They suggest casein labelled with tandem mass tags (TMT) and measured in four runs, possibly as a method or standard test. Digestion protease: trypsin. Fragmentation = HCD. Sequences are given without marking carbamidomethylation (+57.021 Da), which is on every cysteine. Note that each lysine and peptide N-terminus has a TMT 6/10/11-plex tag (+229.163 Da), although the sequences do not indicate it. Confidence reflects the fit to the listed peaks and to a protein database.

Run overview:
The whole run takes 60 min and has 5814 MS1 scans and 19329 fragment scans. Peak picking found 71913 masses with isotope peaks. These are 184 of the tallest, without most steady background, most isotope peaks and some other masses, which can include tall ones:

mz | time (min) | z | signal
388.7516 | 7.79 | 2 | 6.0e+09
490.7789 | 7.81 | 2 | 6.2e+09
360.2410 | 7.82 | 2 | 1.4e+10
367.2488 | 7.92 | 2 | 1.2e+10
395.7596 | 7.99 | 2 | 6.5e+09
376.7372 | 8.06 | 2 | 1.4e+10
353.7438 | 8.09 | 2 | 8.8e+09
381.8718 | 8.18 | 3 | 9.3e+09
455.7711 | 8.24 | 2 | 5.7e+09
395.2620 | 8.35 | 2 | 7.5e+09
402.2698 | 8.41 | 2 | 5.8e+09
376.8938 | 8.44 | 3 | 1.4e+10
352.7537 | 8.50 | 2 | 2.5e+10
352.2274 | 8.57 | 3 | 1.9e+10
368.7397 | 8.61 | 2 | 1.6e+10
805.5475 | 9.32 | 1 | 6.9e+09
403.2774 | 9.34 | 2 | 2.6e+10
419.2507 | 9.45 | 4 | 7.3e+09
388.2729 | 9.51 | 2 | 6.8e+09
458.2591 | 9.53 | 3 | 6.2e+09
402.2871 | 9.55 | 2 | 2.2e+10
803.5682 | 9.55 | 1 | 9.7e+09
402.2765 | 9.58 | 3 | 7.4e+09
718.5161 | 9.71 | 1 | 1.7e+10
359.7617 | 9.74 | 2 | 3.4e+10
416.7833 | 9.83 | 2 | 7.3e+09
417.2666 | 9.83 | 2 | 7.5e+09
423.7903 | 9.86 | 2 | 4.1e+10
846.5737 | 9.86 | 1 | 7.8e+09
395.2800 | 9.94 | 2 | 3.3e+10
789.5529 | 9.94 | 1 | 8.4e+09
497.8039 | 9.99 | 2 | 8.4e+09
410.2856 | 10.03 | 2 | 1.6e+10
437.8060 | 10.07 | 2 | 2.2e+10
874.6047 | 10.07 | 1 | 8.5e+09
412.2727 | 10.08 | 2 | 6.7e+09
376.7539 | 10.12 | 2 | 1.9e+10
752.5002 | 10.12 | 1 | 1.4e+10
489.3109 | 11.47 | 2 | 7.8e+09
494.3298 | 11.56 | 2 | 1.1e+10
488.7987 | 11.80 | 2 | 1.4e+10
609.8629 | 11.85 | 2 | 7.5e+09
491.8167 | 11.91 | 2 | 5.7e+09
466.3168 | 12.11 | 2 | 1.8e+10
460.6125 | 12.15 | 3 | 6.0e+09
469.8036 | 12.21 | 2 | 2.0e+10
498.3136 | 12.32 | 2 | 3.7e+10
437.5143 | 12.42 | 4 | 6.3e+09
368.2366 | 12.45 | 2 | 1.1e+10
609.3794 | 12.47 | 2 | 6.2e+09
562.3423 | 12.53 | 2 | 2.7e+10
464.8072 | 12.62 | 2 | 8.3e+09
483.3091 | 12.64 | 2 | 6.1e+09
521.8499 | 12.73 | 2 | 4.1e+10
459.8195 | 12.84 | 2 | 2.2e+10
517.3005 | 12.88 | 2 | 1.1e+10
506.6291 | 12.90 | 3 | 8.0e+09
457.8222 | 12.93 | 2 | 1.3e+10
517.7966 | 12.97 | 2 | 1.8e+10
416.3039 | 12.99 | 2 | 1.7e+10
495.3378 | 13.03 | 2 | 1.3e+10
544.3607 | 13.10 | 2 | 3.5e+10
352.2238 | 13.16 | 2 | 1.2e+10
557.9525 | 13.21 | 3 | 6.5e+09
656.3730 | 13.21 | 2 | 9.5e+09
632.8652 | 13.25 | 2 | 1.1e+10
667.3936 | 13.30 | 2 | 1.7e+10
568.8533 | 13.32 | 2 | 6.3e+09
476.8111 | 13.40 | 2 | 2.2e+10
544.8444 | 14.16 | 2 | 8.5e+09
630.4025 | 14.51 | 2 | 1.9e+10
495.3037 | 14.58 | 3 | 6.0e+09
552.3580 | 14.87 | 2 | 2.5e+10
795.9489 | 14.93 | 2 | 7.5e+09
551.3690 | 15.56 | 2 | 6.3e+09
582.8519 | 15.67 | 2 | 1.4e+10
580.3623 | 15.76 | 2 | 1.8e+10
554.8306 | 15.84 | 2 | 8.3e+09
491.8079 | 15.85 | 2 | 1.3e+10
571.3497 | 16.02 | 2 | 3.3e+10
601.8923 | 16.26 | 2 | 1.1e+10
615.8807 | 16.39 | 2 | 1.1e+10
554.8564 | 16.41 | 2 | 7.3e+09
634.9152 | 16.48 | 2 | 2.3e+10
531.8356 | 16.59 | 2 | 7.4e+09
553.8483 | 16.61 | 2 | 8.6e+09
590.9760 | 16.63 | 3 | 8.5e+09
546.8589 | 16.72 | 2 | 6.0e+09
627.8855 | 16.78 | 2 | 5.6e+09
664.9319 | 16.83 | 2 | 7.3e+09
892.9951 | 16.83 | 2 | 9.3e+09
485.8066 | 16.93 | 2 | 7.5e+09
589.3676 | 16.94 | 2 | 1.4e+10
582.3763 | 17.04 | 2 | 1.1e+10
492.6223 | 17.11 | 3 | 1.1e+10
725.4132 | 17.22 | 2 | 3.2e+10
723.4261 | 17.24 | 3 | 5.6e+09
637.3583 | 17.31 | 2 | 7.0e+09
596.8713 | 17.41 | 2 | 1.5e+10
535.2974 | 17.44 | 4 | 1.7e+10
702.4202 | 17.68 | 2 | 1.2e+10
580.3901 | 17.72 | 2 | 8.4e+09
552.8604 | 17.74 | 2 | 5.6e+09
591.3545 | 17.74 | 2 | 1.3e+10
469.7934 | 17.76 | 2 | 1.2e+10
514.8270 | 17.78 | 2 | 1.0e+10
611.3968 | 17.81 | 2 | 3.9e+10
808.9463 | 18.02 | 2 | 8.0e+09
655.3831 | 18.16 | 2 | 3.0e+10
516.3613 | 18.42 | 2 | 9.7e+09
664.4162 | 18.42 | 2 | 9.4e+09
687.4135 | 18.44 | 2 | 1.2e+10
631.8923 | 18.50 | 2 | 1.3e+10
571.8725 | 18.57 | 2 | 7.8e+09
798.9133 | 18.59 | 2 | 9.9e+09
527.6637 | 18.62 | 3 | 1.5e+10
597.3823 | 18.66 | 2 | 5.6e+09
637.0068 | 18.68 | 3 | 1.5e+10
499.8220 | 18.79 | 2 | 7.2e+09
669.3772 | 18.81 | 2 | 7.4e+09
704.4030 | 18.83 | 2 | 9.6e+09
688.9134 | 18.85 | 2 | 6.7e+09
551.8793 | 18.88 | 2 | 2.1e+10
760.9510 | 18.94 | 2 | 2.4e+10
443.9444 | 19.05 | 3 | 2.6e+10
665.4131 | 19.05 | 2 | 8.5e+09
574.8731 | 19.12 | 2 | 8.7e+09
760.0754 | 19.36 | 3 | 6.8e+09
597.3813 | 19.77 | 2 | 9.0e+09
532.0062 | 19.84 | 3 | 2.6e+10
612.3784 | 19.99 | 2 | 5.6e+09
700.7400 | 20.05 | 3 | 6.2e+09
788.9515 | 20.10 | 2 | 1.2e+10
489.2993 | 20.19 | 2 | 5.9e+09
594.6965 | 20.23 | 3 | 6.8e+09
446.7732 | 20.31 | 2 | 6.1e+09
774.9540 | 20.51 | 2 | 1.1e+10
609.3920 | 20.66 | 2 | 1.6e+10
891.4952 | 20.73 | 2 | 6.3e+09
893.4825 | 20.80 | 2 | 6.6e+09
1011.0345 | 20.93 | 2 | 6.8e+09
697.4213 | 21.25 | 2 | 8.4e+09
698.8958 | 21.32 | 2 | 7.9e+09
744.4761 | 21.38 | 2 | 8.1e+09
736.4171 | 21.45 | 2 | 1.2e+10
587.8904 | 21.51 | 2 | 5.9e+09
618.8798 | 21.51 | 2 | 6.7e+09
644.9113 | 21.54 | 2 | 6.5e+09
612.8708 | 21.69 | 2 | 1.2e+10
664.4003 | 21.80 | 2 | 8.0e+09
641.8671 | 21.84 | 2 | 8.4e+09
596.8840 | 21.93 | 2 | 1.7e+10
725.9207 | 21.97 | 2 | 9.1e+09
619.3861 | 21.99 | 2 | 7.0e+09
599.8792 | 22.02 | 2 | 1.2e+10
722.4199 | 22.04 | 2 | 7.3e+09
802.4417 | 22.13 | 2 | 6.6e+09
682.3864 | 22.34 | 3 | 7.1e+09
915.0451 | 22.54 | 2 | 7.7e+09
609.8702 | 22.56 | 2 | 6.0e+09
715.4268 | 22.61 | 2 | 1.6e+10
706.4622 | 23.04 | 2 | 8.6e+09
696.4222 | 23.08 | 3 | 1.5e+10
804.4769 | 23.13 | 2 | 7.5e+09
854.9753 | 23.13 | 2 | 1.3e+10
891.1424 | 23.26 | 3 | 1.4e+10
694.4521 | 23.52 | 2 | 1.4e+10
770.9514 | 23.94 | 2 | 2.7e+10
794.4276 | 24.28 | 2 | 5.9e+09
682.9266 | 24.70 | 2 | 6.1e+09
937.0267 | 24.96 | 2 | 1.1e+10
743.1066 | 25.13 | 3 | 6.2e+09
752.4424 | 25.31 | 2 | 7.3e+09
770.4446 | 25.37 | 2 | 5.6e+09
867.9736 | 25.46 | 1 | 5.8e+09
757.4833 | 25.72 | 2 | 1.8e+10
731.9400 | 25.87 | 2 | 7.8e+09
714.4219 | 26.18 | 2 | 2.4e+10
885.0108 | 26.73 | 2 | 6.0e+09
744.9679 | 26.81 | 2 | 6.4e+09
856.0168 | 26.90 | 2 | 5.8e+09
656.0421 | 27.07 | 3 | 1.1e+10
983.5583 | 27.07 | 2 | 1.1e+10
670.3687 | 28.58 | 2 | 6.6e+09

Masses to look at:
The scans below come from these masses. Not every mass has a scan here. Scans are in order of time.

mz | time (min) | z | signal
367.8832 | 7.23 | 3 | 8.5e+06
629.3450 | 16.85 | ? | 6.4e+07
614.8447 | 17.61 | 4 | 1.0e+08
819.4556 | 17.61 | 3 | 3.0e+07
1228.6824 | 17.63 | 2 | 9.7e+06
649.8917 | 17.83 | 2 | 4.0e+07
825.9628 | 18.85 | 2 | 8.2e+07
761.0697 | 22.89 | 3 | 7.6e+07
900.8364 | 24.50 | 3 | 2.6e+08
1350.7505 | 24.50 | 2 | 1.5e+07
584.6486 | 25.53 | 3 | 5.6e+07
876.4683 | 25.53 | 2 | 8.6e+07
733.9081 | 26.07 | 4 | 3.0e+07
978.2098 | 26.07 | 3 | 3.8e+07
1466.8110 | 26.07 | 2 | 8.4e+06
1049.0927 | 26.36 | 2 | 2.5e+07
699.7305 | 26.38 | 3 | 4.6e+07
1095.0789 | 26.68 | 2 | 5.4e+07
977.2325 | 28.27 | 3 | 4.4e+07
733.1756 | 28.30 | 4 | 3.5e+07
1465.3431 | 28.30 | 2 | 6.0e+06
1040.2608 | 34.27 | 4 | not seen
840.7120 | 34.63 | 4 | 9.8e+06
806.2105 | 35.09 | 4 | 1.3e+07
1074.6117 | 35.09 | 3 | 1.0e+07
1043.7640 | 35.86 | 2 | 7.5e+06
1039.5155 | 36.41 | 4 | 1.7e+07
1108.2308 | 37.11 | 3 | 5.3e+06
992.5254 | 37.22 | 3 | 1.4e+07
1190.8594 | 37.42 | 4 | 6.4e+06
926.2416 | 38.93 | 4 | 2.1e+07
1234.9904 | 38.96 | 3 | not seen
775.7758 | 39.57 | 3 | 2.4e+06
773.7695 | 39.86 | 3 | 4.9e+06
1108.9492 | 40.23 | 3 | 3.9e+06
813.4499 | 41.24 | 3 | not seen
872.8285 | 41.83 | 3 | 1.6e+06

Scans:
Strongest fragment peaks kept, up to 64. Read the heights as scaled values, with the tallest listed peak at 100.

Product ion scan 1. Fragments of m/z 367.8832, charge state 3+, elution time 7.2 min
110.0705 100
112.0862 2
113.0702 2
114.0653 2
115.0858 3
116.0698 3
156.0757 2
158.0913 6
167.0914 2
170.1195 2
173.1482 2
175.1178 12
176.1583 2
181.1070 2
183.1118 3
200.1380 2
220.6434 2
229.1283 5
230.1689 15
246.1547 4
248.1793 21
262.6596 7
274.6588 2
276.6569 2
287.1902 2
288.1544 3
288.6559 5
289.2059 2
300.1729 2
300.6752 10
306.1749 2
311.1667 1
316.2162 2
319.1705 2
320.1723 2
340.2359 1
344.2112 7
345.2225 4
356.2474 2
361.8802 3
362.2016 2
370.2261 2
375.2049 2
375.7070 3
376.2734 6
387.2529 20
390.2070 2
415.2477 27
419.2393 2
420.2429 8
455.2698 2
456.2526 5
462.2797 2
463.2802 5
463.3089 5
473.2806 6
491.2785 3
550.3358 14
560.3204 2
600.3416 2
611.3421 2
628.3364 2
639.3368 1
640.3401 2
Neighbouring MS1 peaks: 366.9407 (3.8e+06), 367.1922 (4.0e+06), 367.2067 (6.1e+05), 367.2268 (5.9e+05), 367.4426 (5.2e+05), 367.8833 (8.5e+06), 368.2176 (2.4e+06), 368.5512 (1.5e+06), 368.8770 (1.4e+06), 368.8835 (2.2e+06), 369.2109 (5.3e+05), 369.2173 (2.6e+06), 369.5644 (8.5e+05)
Top candidate: GGAHSSK [0.98]
What each peak is:
376.27  y1
463.31  y2
550.34  y3
287.19  b1
344.21  b2
415.25  b3
276.66  b4^2
639.34  b5
320.17  b5^2
311.17  b5-H2O^2
316.22  a2
387.25  a3
611.34  a5
361.88  precursor-H2O^3
110.07  immonium H
230.17  tag ion

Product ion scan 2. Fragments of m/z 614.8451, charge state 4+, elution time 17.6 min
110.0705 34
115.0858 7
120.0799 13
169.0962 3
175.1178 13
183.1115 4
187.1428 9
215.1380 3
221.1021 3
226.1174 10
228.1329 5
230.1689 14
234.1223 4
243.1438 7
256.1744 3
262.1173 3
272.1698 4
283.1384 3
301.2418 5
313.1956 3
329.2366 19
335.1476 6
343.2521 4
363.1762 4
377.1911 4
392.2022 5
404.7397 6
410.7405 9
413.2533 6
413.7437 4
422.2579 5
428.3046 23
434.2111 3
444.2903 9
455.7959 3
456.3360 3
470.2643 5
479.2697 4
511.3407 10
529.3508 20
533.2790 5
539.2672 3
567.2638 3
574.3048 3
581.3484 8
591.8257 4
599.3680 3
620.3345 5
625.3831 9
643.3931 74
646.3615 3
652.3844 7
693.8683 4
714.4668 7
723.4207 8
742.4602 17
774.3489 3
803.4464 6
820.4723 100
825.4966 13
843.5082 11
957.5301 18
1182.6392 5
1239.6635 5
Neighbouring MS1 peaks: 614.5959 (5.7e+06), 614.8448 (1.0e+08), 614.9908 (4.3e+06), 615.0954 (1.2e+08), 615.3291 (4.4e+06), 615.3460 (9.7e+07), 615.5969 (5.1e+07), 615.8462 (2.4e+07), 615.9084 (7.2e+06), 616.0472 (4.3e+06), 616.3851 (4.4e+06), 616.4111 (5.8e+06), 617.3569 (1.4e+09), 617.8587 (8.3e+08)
Top candidate: VVTNVTLNFGPQHPAAHGVLR [0.99]
What each peak is:
175.12  y1
444.29  y4
581.35  y5
652.38  y6
723.42  y7
820.47  y8
410.74  y8^2
957.53  y9
479.27  y9^2
1182.64  y11
591.83  y11^2
1239.66  y12
620.33  y12^2
693.87  y13^2
329.24  b1
428.30  b2
529.35  b3
643.39  b4
742.46  b5
843.51  b6
803.45  y8-NH3
511.34  b3-H2O
625.38  b4-H2O
825.50  b6-H2O
301.24  a1
714.47  a5
169.10  int PA
187.14  int TL-CO
215.14  int TL
226.12  int PQ
228.13  int LN
234.12  int NF-CO
262.12  int NF
283.14  int GPQ
363.18  int PQH
377.19  int HPAA
434.21  int QHPA
533.28  int PAAHGV
110.07  immonium H
120.08  immonium F
230.17  tag ion

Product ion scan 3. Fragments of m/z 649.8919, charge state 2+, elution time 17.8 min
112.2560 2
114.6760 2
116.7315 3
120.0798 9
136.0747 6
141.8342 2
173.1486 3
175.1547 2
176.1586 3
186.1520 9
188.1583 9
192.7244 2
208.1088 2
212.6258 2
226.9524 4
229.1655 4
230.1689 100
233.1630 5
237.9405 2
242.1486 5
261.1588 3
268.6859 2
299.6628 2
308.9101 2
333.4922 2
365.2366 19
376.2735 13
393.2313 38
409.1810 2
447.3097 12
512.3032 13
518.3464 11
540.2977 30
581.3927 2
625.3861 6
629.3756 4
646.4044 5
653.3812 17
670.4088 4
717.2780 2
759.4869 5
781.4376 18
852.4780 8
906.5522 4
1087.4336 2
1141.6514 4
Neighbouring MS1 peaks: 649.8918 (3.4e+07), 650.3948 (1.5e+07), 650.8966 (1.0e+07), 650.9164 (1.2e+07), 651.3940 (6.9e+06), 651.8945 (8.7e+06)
Top candidate: YFLQAAK [0.99]
What each peak is:
376.27  y1
447.31  y2
518.35  y3
646.40  y4
759.49  y5
906.55  y6
393.23  b1
540.30  b2
653.38  b3
781.44  b4
852.48  b5
629.38  y4-NH3
365.24  a1
512.30  a2
625.39  a3
233.16  int FL-CO
242.15  int LQ
261.16  int FL
120.08  immonium F
136.07  immonium Y
230.17  tag ion

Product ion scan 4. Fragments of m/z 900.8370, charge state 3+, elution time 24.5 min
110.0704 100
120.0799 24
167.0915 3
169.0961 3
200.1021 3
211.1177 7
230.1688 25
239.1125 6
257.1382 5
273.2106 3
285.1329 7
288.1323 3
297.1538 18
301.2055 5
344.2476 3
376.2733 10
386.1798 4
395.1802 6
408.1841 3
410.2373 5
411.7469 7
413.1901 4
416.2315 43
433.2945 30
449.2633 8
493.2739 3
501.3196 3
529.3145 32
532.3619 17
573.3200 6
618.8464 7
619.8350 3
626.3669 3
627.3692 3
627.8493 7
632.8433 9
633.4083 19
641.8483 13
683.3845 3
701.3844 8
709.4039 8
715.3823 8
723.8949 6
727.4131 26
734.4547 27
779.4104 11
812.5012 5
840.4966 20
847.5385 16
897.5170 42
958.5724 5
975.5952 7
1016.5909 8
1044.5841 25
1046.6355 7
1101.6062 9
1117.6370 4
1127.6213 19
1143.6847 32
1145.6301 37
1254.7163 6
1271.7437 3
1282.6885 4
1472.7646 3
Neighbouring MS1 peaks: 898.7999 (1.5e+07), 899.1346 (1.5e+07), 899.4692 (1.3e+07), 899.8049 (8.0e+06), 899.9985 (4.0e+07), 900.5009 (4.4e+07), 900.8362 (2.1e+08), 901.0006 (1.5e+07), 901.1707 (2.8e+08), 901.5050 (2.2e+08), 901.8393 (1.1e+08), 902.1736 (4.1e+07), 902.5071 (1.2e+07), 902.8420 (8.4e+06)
Top candidate: ADLPTLGFTHFQPAQLTTVGK [0.99]
What each peak is:
376.27  y1
433.29  y2
532.36  y3
633.41  y4
734.45  y5
847.54  y6
975.60  y7
1046.64  y8
1143.68  y9
1271.74  y10
301.21  b1
416.23  b2
529.31  b3
626.37  b4
727.41  b5
840.50  b6
897.52  b7
1044.58  b8
1145.63  b9
1282.69  b10
641.85  b10^2
715.38  b11^2
779.41  b12^2
958.57  y7-NH3
1254.72  y10-NH3
627.37  y10-H2O^2
709.40  b5-H2O
1127.62  b9-H2O
632.84  b10-H2O^2
273.21  a1
501.32  a3
812.50  a6
1016.59  a8
1117.64  a9
169.10  int PA
200.10  int AQ
211.12  int TH-CO
239.11  int TH
257.14  int HF-CO
285.13  int HF
297.15  int QPA
386.18  int FTH
410.24  int PAQL
413.19  int HFQ
110.07  immonium H
120.08  immonium F
230.17  tag ion

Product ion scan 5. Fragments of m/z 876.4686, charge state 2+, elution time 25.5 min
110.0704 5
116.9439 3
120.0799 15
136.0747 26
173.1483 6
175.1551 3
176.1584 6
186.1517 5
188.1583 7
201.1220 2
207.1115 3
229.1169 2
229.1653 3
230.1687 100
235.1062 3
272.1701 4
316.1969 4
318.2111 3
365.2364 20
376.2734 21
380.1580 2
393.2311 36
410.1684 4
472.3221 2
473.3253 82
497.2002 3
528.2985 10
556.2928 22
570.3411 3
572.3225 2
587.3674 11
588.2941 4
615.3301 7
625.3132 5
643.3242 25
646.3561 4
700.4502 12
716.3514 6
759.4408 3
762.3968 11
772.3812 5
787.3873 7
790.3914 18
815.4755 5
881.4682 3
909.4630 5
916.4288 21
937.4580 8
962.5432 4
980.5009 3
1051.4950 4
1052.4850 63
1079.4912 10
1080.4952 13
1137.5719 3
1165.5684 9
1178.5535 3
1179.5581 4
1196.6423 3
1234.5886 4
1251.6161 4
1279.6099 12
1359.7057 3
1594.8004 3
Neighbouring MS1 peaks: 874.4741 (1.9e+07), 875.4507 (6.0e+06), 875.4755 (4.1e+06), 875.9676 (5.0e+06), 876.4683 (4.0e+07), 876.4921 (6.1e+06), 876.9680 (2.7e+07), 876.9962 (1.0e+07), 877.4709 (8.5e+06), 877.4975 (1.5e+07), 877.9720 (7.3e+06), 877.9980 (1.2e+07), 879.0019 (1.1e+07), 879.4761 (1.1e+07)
Top candidate: YYSFFDLNPK [0.99]
What each peak is:
376.27  y1
473.33  y2
587.37  y3
700.45  y4
815.48  y5
962.54  y6
1196.64  y8
1359.71  y9
393.23  b1
556.29  b2
643.32  b3
790.39  b4
937.46  b5
1052.49  b6
1165.57  b7
1279.61  b8
570.34  y3-NH3
625.31  b3-H2O
772.38  b4-H2O
365.24  a1
528.30  a2
615.33  a3
762.40  a4
909.46  a5
1137.57  a7
1251.62  a8
201.12  int DL-CO
207.11  int SF-CO
229.12  int DL
235.11  int SF
410.17  int FFD
497.20  int SFFD
120.08  immonium F
136.07  immonium Y
230.17  tag ion

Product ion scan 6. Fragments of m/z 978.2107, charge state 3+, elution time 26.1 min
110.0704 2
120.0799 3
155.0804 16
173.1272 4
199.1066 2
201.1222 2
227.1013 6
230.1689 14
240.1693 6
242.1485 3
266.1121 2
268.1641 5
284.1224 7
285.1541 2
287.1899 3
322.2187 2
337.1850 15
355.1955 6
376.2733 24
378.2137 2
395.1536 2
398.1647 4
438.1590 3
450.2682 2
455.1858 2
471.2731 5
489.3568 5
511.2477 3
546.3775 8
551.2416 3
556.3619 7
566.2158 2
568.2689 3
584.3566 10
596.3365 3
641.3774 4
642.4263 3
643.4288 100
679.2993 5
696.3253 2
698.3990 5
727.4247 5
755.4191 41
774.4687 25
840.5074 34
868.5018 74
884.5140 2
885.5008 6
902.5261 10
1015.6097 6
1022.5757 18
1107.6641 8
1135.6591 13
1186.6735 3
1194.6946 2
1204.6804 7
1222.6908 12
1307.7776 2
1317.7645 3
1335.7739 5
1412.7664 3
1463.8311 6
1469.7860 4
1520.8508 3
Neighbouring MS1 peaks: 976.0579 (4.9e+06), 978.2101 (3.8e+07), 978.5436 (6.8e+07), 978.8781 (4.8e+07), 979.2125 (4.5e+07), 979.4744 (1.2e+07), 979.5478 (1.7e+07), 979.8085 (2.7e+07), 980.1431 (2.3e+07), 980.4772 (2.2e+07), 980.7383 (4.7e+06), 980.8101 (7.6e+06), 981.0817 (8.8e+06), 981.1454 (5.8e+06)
Top candidate: GPSIGGGLPGISIQGPEGNLQMPGIK [0.99]
What each peak is:
376.27  y1
489.36  y2
546.38  y3
643.43  y4
322.22  y4^2
774.47  y5
902.53  y6
1015.61  y7
1186.67  y9
1412.77  y11
1469.79  y12
287.19  b1
471.27  b3
584.36  b4
641.38  b5
698.40  b6
755.42  b7
868.50  b8
1022.58  b10
1135.66  b11
1222.69  b12
1335.77  b13
1463.83  b14
1520.85  b15
885.50  y6-NH3
1204.68  b12-H2O
1317.76  b13-H2O
556.36  a4
727.42  a7
840.51  a8
1107.66  a11
1194.69  a12
1307.78  a13
155.08  int PG
173.13  int SI-CO
199.11  int PE-CO
201.12  int SI
227.10  int PE
242.15  int IQ
266.11  int GPE-H2O
268.16  int GLP
284.12  int GPE
285.15  int GNL
355.20  int PSIG
398.16  int PEGN
511.25  int PEGNL
596.34  int PGISIQ
230.17  tag ion

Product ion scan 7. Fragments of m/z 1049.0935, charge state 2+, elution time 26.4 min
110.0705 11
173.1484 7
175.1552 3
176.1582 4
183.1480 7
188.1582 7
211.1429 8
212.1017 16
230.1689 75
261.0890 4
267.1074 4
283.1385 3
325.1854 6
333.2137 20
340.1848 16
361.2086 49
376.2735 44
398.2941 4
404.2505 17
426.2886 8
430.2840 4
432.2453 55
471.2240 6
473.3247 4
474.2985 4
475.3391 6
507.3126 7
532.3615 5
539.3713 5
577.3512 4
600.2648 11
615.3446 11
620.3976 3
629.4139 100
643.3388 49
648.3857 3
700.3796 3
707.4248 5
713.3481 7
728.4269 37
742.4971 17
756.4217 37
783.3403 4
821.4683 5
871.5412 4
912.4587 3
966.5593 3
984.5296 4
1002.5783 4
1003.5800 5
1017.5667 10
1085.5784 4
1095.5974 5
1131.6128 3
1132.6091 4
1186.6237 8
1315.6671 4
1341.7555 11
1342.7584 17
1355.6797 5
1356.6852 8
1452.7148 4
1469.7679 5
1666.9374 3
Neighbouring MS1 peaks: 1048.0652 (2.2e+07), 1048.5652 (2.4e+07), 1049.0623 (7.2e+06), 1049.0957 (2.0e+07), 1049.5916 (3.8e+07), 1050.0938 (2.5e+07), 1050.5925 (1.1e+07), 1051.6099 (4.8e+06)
Top candidate: MAPNIPLEMELPGVK [0.99]
What each peak is:
376.27  y1
475.34  y2
532.36  y3
629.41  y4
742.50  y5
871.54  y6
1002.58  y7
1131.61  y8
1341.76  y10
361.21  b1
432.25  b2
643.34  b4
756.42  b5
966.56  b7
1095.60  b8
1355.68  b10
333.21  a1
404.25  a2
615.34  a4
728.43  a5
183.15  int IP-CO
211.14  int IP
212.10  int PN
261.09  int EM
283.14  int APN
325.19  int PNI
340.18  int PLE
471.22  int PLEM
600.26  int PLEME
713.35  int PLEMEL
230.17  tag ion
1003.58  y7 isotope
1132.61  y8 isotope
1342.76  y10 isotope
1356.69  b10 isotope

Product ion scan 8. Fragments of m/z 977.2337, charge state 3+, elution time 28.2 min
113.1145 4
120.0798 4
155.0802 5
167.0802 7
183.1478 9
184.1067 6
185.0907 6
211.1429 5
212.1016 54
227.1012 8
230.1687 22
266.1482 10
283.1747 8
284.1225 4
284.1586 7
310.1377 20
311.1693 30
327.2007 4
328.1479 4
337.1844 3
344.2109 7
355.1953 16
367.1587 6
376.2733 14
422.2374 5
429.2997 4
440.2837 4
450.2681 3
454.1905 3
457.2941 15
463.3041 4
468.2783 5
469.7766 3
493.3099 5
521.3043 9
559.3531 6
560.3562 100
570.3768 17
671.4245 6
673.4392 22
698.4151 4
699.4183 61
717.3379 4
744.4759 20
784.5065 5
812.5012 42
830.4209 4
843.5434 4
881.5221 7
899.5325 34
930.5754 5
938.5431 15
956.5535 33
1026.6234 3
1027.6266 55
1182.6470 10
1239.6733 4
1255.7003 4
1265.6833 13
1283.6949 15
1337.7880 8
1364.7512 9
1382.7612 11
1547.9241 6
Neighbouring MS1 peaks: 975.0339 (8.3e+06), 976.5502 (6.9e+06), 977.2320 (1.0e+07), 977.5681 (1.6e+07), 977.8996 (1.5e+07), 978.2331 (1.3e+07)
Top candidate: NLLEISGPETVPLPNVPSVALPSK [0.99]
What each peak is:
376.27  y1
463.30  y2
560.36  y3
673.44  y4
744.48  y5
843.54  y6
930.58  y7
1027.63  y8
1337.79  y11
1547.92  y13
344.21  b1
457.29  b2
570.38  b3
699.42  b4
812.50  b5
899.53  b6
956.55  b7
1182.65  b9
1283.69  b10
1382.76  b11
881.52  b6-H2O
938.54  b7-H2O
1265.68  b10-H2O
1364.75  b11-H2O
429.30  a2
671.42  a4
784.51  a5
1255.70  a10
155.08  int GP
167.08  int PS-H2O
183.15  int PL-CO
184.11  int PN-CO
185.09  int PS
211.14  int PL
212.10  int PN
227.10  int PE
266.15  int VPS-H2O
284.12  int GPE
284.16  int VPS
310.14  int PET-H2O
311.17  int PNV
328.15  int PET
355.20  int ISGP
422.24  int PLPN
468.28  int PSVAL
521.30  int PLPNV
230.17  tag ion

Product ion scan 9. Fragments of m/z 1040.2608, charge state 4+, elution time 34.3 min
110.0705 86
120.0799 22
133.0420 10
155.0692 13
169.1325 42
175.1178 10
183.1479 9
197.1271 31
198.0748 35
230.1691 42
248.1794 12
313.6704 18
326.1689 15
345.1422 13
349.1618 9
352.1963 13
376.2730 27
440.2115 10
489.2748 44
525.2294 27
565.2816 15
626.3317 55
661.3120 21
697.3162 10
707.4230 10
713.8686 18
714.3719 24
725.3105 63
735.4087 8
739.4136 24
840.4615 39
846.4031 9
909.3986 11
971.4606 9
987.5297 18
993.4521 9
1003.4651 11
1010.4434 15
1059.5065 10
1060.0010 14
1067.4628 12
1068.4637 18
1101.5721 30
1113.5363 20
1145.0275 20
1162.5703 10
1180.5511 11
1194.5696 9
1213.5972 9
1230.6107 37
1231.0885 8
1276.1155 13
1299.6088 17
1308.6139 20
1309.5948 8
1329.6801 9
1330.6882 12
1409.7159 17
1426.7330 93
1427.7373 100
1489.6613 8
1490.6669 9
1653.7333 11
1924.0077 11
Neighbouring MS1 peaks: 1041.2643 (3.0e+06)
Top candidate: SMTCPSTGLEEDILTHIGN(deam)VASSVPVENFTIHGGLSR at M+2 [0.80] / SMTCPSTGLEEDILTHIGNVASSVPVENFTIHGGLSR at M+3 [0.10]
The 1 Da shift has two readings: isotope or deamidation.
What each peak is (first sequence):
175.12  y1
489.27  y5
626.33  y6
313.67  y6^2
739.41  y7
840.46  y8
987.53  y9
1101.57  y10
1230.61  y11
1329.68  y12
1426.73  y13
713.87  y13^2
1213.60  y11-NH3
1409.72  y13-NH3
326.17  int PVE
352.20  int LTH
440.21  int PVEN
110.07  immonium H
120.08  immonium F
133.04  immonium C(cam)
230.17  tag ion
714.37  y13^2 isotope
1330.69  y12 isotope
1427.74  y13 isotope

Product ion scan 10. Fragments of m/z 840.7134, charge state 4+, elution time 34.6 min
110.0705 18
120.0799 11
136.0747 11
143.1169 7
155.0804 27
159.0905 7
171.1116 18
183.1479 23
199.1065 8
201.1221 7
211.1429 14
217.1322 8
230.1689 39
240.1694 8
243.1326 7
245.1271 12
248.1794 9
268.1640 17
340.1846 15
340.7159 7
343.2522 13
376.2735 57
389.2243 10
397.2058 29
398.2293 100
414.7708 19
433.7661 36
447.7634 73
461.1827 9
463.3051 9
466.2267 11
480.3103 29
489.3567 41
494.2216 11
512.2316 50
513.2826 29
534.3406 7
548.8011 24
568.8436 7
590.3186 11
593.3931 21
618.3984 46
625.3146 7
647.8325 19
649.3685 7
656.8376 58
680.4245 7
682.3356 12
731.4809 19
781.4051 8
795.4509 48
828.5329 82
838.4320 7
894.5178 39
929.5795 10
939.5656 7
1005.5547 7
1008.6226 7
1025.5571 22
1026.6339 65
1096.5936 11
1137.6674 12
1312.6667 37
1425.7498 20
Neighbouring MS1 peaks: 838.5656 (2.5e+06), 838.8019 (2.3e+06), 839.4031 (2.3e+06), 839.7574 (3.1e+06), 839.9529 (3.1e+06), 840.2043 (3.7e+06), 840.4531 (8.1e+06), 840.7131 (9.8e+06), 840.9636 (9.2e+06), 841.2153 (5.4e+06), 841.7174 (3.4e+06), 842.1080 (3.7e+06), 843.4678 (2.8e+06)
Top candidate: IHISDVMATDLPGLEDLGVQPTPLELK [0.99]
What each peak is:
376.27  y1
489.36  y2
618.40  y3
731.48  y4
828.53  y5
414.77  y5^2
929.58  y6
1026.63  y7
343.25  b1
480.31  b2
593.39  b3
680.42  b4
340.72  b4^2
795.45  b5
398.23  b5^2
894.52  b6
447.76  b6^2
1025.56  b7
513.28  b7^2
1096.59  b8
548.80  b8^2
1312.67  b10
656.84  b10^2
1425.75  b11
1008.62  y7-H2O
1137.67  y8-NH3
568.84  y8-H2O^2
389.22  b5-H2O^2
590.32  b9-H2O^2
647.83  b10-H2O^2
781.41  b13-H2O^2
143.12  int GL-CO
155.08  int PG
171.11  int GL
183.15  int LP-CO
199.11  int PT
201.12  int IS
211.14  int LP
243.13  int LE
268.16  int LPG
340.18  int PLE
397.21  int PGLE
512.23  int PGLED
625.31  int PGLEDL
110.07  immonium H
230.17  tag ion

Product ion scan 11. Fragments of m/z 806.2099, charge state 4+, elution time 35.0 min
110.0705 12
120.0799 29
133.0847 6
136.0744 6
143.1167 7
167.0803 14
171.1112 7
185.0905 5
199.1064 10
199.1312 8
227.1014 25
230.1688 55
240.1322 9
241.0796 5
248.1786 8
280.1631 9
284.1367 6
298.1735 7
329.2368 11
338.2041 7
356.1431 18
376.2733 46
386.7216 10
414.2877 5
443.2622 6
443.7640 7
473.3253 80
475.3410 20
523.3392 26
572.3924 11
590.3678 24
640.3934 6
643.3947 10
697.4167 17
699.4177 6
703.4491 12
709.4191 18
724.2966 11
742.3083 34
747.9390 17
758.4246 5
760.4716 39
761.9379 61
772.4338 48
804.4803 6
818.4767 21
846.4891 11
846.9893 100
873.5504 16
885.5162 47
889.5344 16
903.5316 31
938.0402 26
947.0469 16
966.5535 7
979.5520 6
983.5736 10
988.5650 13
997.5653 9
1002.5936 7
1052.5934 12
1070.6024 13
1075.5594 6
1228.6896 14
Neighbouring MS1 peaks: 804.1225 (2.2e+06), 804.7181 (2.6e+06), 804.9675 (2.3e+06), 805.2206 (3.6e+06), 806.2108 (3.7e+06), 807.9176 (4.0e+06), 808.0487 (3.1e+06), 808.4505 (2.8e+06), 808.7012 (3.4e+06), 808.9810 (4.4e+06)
Top candidate: VIQELRPTLNELGISTPEELGLDKV [0.99]
What each peak is:
475.34  y2
590.37  y3
703.45  y4
760.47  y5
873.55  y6
1002.59  y7
1228.69  y9
329.24  b1
699.42  b4
640.39  b9^2
697.42  b10^2
761.94  b11^2
818.48  b12^2
846.99  b13^2
903.53  b14^2
947.05  b15^2
997.57  b16^2
938.04  b15-H2O^2
988.57  b16-H2O^2
356.14  int PEE
643.39  int GLDK
230.17  tag ion

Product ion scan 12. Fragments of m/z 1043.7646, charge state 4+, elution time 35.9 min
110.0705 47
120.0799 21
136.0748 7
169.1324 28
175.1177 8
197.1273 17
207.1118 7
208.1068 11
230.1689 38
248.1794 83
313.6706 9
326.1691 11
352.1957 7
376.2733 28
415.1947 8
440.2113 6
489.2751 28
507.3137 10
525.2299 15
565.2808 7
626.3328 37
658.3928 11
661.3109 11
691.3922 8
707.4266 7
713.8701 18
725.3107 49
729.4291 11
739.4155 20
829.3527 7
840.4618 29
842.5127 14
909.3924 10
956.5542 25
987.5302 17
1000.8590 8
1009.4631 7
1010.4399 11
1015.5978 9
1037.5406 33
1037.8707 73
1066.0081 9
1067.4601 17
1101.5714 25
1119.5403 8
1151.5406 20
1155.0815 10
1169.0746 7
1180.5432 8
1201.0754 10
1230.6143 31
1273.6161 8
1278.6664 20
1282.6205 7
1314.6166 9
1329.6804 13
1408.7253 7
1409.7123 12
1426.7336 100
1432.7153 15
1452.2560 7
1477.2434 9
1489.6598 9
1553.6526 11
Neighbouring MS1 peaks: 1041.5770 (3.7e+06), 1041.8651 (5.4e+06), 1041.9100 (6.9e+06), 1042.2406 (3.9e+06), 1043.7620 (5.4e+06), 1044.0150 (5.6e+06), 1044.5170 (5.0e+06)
Top candidate: SM(ox)TCPSTGLEEDILTHIGNVASSVPVENFTIHGGLSR at M+1 [0.99]
What each peak is:
175.12  y1
489.28  y5
626.33  y6
313.67  y6^2
739.42  y7
840.46  y8
987.53  y9
1101.57  y10
1230.61  y11
1329.68  y12
1426.73  y13
713.87  y13^2
565.28  b3
725.31  b4
909.39  b6
1010.44  b7
1067.46  b8
1180.54  b9
1553.65  b12
1009.46  b16^2
1066.01  b17^2
1151.54  b19^2
1201.08  b20^2
1408.73  y13-H2O
1409.71  y13-NH3
661.31  b4-CH4SO
1489.66  b12-CH4SO
1314.62  b23-H2O^2
169.13  int VP-CO
197.13  int VP
326.17  int PVE
352.20  int LTH
440.21  int PVEN
110.07  immonium H
120.08  immonium F
230.17  tag ion

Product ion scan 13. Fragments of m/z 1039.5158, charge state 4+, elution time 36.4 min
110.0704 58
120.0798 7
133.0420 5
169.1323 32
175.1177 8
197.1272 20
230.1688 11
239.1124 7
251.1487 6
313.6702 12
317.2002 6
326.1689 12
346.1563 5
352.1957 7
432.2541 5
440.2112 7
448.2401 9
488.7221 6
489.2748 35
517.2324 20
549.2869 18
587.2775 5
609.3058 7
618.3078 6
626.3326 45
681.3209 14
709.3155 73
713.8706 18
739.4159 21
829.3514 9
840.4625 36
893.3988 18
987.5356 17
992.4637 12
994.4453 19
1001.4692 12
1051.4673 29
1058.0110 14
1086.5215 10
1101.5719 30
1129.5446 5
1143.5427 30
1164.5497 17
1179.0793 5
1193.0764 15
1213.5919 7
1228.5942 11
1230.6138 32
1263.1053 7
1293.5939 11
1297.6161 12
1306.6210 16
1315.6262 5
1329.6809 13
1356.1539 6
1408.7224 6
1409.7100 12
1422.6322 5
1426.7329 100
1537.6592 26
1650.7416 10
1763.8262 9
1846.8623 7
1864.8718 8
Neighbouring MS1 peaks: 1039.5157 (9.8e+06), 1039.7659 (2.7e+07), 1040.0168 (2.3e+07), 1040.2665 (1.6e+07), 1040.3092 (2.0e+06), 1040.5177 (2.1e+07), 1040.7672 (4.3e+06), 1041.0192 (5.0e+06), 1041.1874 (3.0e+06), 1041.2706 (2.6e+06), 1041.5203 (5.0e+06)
Top candidate: SMTCPSTGLEEDILTHIGNVASSVPVENFTIHGGLSR [0.99]
What each peak is:
175.12  y1
432.25  y4
489.27  y5
626.33  y6
313.67  y6^2
739.42  y7
840.46  y8
987.54  y9
1101.57  y10
1230.61  y11
1329.68  y12
1426.73  y13
713.87  y13^2
317.20  b1
448.24  b2
549.29  b3
709.32  b4
893.40  b6
994.45  b7
1051.47  b8
1164.55  b9
1293.59  b10
1422.63  b11
1537.66  b12
1650.74  b13
1763.83  b14
1864.87  b15
1001.47  b16^2
1058.01  b17^2
1086.52  b18^2
1143.54  b19^2
1193.08  b20^2
1228.59  b21^2
1315.63  b23^2
609.31  y6-NH3
1213.59  y11-NH3
1408.72  y13-H2O
1409.71  y13-NH3
1846.86  b15-H2O
992.46  b16-H2O^2
1263.11  b22-H2O^2
1306.62  b23-H2O^2
1356.15  b24-H2O^2
681.32  a4
169.13  int VP-CO
197.13  int VP
239.11  int TH
251.15  int HI
326.17  int PVE
352.20  int LTH
440.21  int PVEN
587.28  int PVENF
110.07  immonium H
120.08  immonium F
133.04  immonium C(cam)
230.17  tag ion

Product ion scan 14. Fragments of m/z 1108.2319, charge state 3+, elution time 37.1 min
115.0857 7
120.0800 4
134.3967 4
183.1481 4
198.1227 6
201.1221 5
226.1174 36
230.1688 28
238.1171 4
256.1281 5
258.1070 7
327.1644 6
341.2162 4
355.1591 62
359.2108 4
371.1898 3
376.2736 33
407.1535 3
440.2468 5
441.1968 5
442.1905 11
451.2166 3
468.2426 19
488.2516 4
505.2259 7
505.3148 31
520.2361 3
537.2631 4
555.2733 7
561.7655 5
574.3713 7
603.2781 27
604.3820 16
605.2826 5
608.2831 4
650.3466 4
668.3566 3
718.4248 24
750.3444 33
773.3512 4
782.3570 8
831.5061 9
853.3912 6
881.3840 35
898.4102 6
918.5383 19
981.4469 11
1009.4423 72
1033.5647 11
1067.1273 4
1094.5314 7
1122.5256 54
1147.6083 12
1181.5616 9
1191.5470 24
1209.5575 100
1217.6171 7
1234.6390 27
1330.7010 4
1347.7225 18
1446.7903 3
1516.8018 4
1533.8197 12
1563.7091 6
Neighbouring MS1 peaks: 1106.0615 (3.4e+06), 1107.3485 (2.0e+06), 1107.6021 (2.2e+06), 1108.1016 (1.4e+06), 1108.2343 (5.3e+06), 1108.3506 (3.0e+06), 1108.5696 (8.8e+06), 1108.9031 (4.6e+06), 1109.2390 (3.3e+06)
Top candidate: EEDFMQLSPQELISVISNDSLNVEK [0.99]
What each peak is:
376.27  y1
505.31  y2
604.38  y3
718.42  y4
831.51  y5
918.54  y6
1033.56  y7
1147.61  y8
1234.64  y9
1347.72  y10
1446.79  y11
1533.82  y12
359.21  b1
488.25  b2
603.28  b3
750.34  b4
881.38  b5
1009.44  b6
1122.53  b7
1209.56  b8
1563.71  b11
1217.62  y9-NH3
1330.70  y10-NH3
1516.80  y12-NH3
1191.55  b8-H2O
853.39  a5
981.45  a6
1094.53  a7
1181.56  a8
198.12  int PQ-CO
201.12  int LS
226.12  int PQ
258.11  int QE
355.16  int PQE
371.19  int QEL
442.19  int SPQE
468.24  int PQEL
668.36  int PQELIS
120.08  immonium F
230.17  tag ion

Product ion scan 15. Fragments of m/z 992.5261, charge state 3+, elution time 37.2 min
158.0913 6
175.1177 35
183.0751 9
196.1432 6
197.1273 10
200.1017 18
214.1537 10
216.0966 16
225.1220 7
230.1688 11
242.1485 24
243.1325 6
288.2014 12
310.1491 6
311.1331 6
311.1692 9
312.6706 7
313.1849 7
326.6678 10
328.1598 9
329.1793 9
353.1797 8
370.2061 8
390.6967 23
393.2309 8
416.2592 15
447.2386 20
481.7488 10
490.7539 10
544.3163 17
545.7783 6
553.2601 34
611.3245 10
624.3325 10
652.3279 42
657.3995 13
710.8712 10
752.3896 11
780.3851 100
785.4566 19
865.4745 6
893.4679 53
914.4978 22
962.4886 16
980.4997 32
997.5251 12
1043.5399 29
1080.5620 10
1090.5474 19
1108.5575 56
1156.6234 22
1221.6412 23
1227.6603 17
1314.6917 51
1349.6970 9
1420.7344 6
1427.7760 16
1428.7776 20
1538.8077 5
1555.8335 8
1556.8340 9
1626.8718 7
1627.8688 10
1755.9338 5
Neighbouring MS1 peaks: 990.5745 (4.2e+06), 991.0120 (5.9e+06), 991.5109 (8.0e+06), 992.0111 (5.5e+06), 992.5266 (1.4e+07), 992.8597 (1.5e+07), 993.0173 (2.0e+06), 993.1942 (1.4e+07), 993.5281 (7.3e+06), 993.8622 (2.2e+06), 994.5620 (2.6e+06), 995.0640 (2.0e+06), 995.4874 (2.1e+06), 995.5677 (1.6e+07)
Top candidate: YCVQLSQIQAQISALEEQLQQIR [0.99]
What each peak is:
175.12  y1
288.20  y2
416.26  y3
544.32  y4
657.40  y5
785.46  y6
914.50  y7
1043.54  y8
1156.62  y9
1227.66  y10
1314.69  y11
1427.78  y12
1555.83  y13
1626.87  y14
393.23  b1
553.26  b2
652.33  b3
780.39  b4
893.47  b5
980.50  b6
1108.56  b7
1221.64  b8
1349.70  b9
1420.73  b10
158.09  y1-NH3
1538.81  y13-NH3
962.49  b6-H2O
1090.55  b7-H2O
624.33  a3
752.39  a4
865.47  a5
1080.56  a7
200.10  int QA
214.15  int QL-CO
216.10  int SQ
225.12  int LE-H2O
242.15  int QL
243.13  int LE
311.17  int QLS-H2O
313.18  int IQA
328.16  int QAQ
329.18  int QLS
370.21  int QIQ
230.17  tag ion
1428.78  y12 isotope
1556.83  y13 isotope
1627.87  y14 isotope

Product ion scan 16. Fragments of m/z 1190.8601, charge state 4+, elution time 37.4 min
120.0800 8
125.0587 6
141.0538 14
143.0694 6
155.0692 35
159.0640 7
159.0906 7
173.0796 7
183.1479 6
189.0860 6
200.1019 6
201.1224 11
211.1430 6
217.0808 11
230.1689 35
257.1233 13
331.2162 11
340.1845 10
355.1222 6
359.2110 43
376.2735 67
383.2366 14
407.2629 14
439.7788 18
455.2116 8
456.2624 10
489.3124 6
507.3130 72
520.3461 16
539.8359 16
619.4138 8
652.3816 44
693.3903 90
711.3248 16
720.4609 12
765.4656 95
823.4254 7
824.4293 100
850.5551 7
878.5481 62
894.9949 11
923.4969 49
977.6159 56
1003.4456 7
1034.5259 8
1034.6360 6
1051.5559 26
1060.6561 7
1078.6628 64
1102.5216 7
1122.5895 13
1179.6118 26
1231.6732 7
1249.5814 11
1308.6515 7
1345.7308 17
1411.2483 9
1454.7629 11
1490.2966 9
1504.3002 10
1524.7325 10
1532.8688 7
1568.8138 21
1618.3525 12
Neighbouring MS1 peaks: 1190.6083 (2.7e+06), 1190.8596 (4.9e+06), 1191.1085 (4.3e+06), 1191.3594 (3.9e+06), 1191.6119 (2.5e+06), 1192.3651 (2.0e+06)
Top candidate: EPPVLIVTPLEDQQVFVGDRVEMSVEVSEEGAQVMWMK at M+1 [0.90] / EPPVLIVTPLEDQQVFVGDRVEM(ox)AVEVSEEGAQVMWMK at M+1 [0.05]
The evidence is split between these peptides.
What each peak is (first sequence):
376.27  y1
507.31  y2
693.39  y3
824.43  y4
923.50  y5
1051.56  y6
1122.59  y7
1179.61  y8
1308.65  y9
1524.73  y11
359.21  b1
456.26  b2
652.38  b4
765.47  b5
878.55  b6
977.62  b7
1078.66  b8
1532.87  b12
1231.67  b20^2
1345.73  b22^2
1411.25  b23^2
1454.76  b24^2
1504.30  b25^2
1568.81  b26^2
1618.35  b27^2
1034.53  y6-NH3
1060.66  b8-H2O
331.22  a1
850.56  a6
183.15  int PL-CO
189.09  int SE-CO
200.10  int AQ
201.12  int VT
211.14  int PL
217.08  int SE
257.12  int QQ
340.18  int PLE
407.26  int PPVL
455.21  int PLED
520.35  int PPVLI
619.41  int PPVLIV
711.32  int PLEDQQ
120.08  immonium F
159.09  immonium W
230.17  tag ion

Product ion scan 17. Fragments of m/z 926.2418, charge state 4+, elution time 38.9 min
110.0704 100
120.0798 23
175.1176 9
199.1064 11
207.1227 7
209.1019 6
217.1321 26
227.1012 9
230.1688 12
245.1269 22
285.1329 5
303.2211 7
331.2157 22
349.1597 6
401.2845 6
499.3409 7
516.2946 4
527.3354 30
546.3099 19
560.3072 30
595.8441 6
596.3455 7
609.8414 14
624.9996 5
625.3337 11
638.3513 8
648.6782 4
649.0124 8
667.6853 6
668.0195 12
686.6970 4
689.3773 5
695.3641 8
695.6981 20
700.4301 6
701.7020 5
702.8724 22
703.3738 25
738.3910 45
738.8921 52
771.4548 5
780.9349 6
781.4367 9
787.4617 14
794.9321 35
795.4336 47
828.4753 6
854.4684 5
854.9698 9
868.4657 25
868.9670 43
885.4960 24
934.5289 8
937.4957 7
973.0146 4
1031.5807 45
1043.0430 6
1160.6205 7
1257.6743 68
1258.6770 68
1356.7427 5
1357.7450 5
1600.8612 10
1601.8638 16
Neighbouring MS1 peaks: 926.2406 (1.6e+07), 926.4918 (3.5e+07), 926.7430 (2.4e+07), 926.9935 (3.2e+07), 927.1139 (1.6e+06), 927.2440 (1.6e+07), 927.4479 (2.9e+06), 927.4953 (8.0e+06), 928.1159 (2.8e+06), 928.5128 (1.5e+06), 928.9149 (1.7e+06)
Top candidate: TPVPFGGPHVGEAIFHAGTPFVPEPFSGLELLR [0.99]
What each peak is:
175.12  y1
401.28  y3
700.43  y6
787.46  y7
934.53  y8
1031.58  y9
516.29  y9^2
1160.62  y10
1257.67  y11
1356.74  y12
1600.86  y14
331.22  b1
527.34  b3
771.45  b5
828.48  b6
885.50  b7
560.31  b9^2
609.84  b10^2
638.35  b11^2
702.87  b12^2
738.39  b13^2
794.93  b14^2
868.47  b15^2
625.00  b16^3
648.68  b17^3
667.69  b18^3
303.22  a1
499.34  a3
199.11  int TP
209.10  int HA
217.13  int PF-CO
227.10  int PE
245.13  int PF
285.13  int FH
349.16  int GGPH
110.07  immonium H
120.08  immonium F
230.17  tag ion
625.33  b16^3 isotope
649.01  b17^3 isotope
668.02  b18^3 isotope
703.37  b12^2 isotope
738.89  b13^2 isotope
795.43  b14^2 isotope
868.97  b15^2 isotope
1258.68  y11 isotope
1357.75  y12 isotope
1601.86  y14 isotope

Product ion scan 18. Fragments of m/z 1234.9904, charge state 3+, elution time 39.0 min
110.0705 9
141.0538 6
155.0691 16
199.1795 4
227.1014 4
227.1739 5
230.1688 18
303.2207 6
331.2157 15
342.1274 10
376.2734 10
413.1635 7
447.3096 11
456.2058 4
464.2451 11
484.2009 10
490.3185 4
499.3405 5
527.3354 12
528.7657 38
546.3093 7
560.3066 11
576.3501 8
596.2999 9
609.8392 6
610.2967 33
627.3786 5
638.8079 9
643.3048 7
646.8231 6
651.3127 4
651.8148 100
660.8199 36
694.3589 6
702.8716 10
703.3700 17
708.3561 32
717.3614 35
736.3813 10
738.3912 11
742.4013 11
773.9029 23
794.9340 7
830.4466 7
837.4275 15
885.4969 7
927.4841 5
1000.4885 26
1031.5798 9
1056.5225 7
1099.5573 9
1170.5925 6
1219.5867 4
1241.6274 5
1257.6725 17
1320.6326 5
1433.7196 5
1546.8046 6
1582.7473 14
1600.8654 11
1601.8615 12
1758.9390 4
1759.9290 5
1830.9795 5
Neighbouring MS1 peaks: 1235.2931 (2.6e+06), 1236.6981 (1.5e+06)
Top candidate: TPVPFGGPHVGEAIFHAGTPFVPEPFSGLELLR at M+1 [0.90]
What each peak is:
1031.58  y9
1257.67  y11
1600.87  y14
1758.94  y16
331.22  b1
527.34  b3
885.50  b7
560.31  b9^2
609.84  b10^2
702.87  b12^2
738.39  b13^2
794.93  b14^2
303.22  a1
499.34  a3
110.07  immonium H
230.17  tag ion
703.37  b12^2 isotope
1601.86  y14 isotope
1759.93  y16 isotope

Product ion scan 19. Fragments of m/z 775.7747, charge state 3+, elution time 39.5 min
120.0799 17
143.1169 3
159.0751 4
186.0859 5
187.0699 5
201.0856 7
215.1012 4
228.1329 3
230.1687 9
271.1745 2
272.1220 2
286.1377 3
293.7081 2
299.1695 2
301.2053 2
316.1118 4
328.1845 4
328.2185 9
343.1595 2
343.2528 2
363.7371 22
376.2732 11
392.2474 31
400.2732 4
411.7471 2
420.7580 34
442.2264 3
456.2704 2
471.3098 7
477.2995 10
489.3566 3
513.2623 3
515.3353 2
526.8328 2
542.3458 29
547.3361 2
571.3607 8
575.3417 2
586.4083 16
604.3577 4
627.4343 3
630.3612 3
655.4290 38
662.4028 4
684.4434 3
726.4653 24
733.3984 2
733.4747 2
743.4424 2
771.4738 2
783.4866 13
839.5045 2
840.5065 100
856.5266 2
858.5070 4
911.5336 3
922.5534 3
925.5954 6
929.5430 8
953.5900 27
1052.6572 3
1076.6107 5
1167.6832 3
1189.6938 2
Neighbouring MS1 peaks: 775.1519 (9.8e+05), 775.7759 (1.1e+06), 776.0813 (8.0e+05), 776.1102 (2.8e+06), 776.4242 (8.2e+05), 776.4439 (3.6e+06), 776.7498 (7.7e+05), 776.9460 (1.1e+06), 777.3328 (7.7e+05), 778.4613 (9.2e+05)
Top candidate: ILDLSSAFLMGTNFPIK [0.99]
What each peak is:
376.27  y1
489.36  y2
586.41  y3
293.71  y3^2
733.47  y4
343.25  b1
571.36  b3
684.44  b4
771.47  b5
858.51  b6
929.54  b7
1076.61  b8
1189.69  b9
911.53  b7-H2O
120.08  immonium F
230.17  tag ion

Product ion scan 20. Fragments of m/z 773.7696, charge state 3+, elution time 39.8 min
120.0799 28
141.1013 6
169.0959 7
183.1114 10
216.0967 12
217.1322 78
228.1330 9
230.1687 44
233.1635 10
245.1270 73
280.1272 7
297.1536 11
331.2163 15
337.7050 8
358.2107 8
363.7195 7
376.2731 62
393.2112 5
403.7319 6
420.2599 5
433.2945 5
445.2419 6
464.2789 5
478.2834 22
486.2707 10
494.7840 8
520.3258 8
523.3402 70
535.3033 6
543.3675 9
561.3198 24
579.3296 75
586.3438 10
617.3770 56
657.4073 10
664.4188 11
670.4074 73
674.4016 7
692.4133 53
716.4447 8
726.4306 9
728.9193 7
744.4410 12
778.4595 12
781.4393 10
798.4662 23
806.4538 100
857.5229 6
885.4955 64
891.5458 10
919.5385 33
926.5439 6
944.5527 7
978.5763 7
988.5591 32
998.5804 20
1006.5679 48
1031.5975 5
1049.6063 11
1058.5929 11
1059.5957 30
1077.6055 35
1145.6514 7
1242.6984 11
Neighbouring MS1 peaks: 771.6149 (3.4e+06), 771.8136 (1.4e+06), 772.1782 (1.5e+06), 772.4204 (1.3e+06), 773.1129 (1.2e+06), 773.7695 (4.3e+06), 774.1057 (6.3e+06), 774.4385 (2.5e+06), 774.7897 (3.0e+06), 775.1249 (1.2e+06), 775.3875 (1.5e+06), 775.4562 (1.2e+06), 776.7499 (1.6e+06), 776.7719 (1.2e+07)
Top candidate: TFTLNLSAPFISQFFK [0.99]
What each peak is:
376.27  y1
523.34  y2
670.41  y3
798.47  y4
885.50  y5
998.58  y6
1145.65  y7
1242.70  y8
331.22  b1
478.28  b2
579.33  b3
692.41  b4
806.45  b5
919.54  b6
1006.57  b7
1077.61  b8
781.44  y4-NH3
561.32  b3-H2O
674.40  b4-H2O
988.56  b7-H2O
1059.60  b8-H2O
664.42  a4
778.46  a5
891.55  a6
978.58  a7
1049.61  a8
141.10  int AP-CO
169.10  int AP
216.10  int SQ
217.13  int PF-CO
228.13  int LN
245.13  int PF
358.21  int PFI
445.24  int PFIS
120.08  immonium F
230.17  tag ion
Probable second peptide in the scan: TLVNSISNLVNAFVPSGK, charge 3, m/z 773.45; its peaks: y2 433.29, y3 520.33, b3 543.37, y4 617.38, b4 657.41, y5 716.44, b5 744.44, b6 857.52, b7 944.55, b8 1058.59

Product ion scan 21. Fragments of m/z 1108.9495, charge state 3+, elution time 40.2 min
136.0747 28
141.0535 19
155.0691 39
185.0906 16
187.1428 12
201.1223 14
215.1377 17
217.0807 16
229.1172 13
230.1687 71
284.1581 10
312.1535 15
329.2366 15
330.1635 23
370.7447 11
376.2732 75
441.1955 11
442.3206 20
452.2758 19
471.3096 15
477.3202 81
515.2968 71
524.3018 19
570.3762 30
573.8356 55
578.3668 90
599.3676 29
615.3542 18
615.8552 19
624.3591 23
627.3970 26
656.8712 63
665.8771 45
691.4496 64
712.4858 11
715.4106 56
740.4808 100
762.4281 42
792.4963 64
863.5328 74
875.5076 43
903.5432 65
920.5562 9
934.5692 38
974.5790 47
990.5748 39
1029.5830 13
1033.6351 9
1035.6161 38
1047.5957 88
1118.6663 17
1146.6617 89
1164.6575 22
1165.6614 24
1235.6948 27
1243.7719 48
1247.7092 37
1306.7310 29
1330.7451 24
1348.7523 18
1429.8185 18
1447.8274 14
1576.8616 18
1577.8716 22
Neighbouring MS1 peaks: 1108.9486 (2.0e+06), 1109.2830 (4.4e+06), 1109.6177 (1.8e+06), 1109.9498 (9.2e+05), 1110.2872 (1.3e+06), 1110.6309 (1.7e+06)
Top candidate: VIQGLYSGVTTVELDTLAAETAATLTTK [0.99]
What each peak is:
376.27  y1
477.32  y2
578.37  y3
691.45  y4
792.50  y5
863.53  y6
934.57  y7
1035.62  y8
1164.66  y9
1235.69  y10
1306.73  y11
329.24  b1
442.32  b2
570.38  b3
627.40  b4
740.48  b5
903.54  b6
990.57  b7
1047.60  b8
1146.66  b9
1247.71  b10
1348.75  b11
1447.83  b12
1576.86  b13
1029.58  b8-H2O
1330.75  b11-H2O
1429.82  b12-H2O
712.49  a5
1118.67  a9
187.14  int TL-CO
201.12  int VT
215.14  int TL
217.08  int DT
229.12  int VE
312.15  int TVE-H2O
330.16  int TVE
136.07  immonium Y
230.17  tag ion
1165.66  y9 isotope
1577.87  b13 isotope

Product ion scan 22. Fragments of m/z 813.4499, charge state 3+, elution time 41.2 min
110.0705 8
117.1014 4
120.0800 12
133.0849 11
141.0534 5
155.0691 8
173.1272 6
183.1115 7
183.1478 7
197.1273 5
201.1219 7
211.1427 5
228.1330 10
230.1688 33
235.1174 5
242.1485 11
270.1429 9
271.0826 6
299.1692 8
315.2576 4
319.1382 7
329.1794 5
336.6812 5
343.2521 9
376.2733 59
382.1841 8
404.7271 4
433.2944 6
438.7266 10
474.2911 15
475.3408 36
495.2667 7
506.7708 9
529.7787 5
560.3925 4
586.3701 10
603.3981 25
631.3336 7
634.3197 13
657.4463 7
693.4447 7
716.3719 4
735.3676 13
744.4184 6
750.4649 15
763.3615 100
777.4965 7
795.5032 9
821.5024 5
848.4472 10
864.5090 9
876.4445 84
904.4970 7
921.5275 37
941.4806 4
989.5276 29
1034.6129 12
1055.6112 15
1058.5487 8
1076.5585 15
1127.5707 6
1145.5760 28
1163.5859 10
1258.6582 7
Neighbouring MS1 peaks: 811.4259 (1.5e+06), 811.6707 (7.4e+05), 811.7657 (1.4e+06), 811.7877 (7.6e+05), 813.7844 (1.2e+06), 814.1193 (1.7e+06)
Top candidate: IMCEILSSLQIGNFQVK [0.99]
What each peak is:
376.27  y1
475.34  y2
603.40  y3
750.46  y4
864.51  y5
921.53  y6
1034.61  y7
343.25  b1
474.29  b2
634.32  b3
763.36  b4
876.44  b5
989.53  b6
1076.56  b7
1163.59  b8
586.37  y3-NH3
904.50  y6-NH3
1058.55  b7-H2O
1145.58  b8-H2O
1258.66  b9-H2O
315.26  a1
735.37  a4
848.45  a5
173.13  int LS-CO
183.11  int LS-H2O
201.12  int LS
228.13  int QV
242.15  int LQ
299.17  int QIG
319.14  int GNF
329.18  int SLQ
120.08  immonium F
230.17  tag ion

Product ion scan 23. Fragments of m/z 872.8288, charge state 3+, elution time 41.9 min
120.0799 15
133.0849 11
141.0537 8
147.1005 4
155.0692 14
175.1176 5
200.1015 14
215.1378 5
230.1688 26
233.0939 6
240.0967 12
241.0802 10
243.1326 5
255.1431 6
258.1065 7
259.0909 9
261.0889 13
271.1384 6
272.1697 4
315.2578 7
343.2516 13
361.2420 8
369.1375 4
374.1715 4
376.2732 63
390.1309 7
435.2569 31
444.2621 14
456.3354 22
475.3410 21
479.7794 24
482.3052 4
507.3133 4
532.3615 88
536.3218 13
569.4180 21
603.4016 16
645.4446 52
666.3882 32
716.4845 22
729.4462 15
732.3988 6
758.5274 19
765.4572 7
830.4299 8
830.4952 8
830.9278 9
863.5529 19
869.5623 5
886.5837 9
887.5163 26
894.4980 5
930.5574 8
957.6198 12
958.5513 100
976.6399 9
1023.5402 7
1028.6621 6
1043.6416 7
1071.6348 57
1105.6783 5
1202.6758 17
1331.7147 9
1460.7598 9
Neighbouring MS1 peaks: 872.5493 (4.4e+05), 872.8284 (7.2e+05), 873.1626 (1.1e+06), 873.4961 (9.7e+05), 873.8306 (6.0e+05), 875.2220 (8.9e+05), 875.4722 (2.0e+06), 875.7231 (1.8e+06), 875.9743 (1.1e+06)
Top candidate: ILLCTGAIMEEQAAQLLGVK [0.99]
What each peak is:
376.27  y1
475.34  y2
532.36  y3
645.44  y4
758.53  y5
886.58  y6
957.62  y7
1028.66  y8
343.25  b1
456.34  b2
569.42  b3
729.45  b4
830.50  b5
887.52  b6
958.55  b7
1071.63  b8
1202.68  b9
1331.71  b10
1460.76  b11
869.56  y6-NH3
315.26  a1
930.56  a7
1043.64  a8
200.10  int QA
233.09  int ME-CO
240.10  int EQ-H2O
241.08  int EE-H2O
258.11  int EQ
259.09  int EE
261.09  int ME
271.14  int QAA
374.17  int IME
390.13  int MEE
230.17  tag ion

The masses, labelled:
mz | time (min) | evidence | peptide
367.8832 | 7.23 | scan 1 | GGAHSSK
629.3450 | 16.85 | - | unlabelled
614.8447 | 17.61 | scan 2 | VVTNVTLNFGPQHPAAHGVLR
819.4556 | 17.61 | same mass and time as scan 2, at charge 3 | VVTNVTLNFGPQHPAAHGVLR
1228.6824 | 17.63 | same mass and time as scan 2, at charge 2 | VVTNVTLNFGPQHPAAHGVLR
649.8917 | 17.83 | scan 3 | YFLQAAK
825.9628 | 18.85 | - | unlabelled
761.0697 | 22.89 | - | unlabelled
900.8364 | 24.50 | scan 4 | ADLPTLGFTHFQPAQLTTVGK
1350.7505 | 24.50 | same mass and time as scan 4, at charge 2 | ADLPTLGFTHFQPAQLTTVGK
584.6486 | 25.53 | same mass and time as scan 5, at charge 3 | YYSFFDLNPK
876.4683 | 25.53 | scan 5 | YYSFFDLNPK
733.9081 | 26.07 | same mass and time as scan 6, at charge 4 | GPSIGGGLPGISIQGPEGNLQMPGIK
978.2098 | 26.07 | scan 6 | GPSIGGGLPGISIQGPEGNLQMPGIK
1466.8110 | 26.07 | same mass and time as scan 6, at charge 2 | GPSIGGGLPGISIQGPEGNLQMPGIK
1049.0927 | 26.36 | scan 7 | MAPNIPLEMELPGVK
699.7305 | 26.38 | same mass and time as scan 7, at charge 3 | MAPNIPLEMELPGVK
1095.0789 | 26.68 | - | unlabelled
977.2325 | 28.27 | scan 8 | NLLEISGPETVPLPNVPSVALPSK
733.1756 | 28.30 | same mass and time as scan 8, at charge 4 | NLLEISGPETVPLPNVPSVALPSK
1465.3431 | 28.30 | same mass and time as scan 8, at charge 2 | NLLEISGPETVPLPNVPSVALPSK
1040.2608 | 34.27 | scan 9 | SMTCPSTGLEEDILTHIGN(deam)VASSVPVENFTIHGGLSR at M+2 (uncertain)
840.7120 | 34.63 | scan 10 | IHISDVMATDLPGLEDLGVQPTPLELK
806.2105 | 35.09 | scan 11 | VIQELRPTLNELGISTPEELGLDKV
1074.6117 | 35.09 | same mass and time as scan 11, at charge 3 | VIQELRPTLNELGISTPEELGLDKV
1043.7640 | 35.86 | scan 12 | SM(ox)TCPSTGLEEDILTHIGNVASSVPVENFTIHGGLSR at M+1
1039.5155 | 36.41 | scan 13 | SMTCPSTGLEEDILTHIGNVASSVPVENFTIHGGLSR
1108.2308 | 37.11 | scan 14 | EEDFMQLSPQELISVISNDSLNVEK
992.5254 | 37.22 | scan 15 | YCVQLSQIQAQISALEEQLQQIR
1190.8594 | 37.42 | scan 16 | EPPVLIVTPLEDQQVFVGDRVEMSVEVSEEGAQVMWMK at M+1
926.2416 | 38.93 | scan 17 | TPVPFGGPHVGEAIFHAGTPFVPEPFSGLELLR
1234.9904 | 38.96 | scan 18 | TPVPFGGPHVGEAIFHAGTPFVPEPFSGLELLR at M+1
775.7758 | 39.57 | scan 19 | ILDLSSAFLMGTNFPIK
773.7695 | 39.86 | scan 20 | TFTLNLSAPFISQFFK
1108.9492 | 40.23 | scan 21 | VIQGLYSGVTTVELDTLAAETAATLTTK
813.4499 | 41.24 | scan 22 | IMCEILSSLQIGNFQVK
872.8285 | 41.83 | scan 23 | ILLCTGAIMEEQAAQLLGVK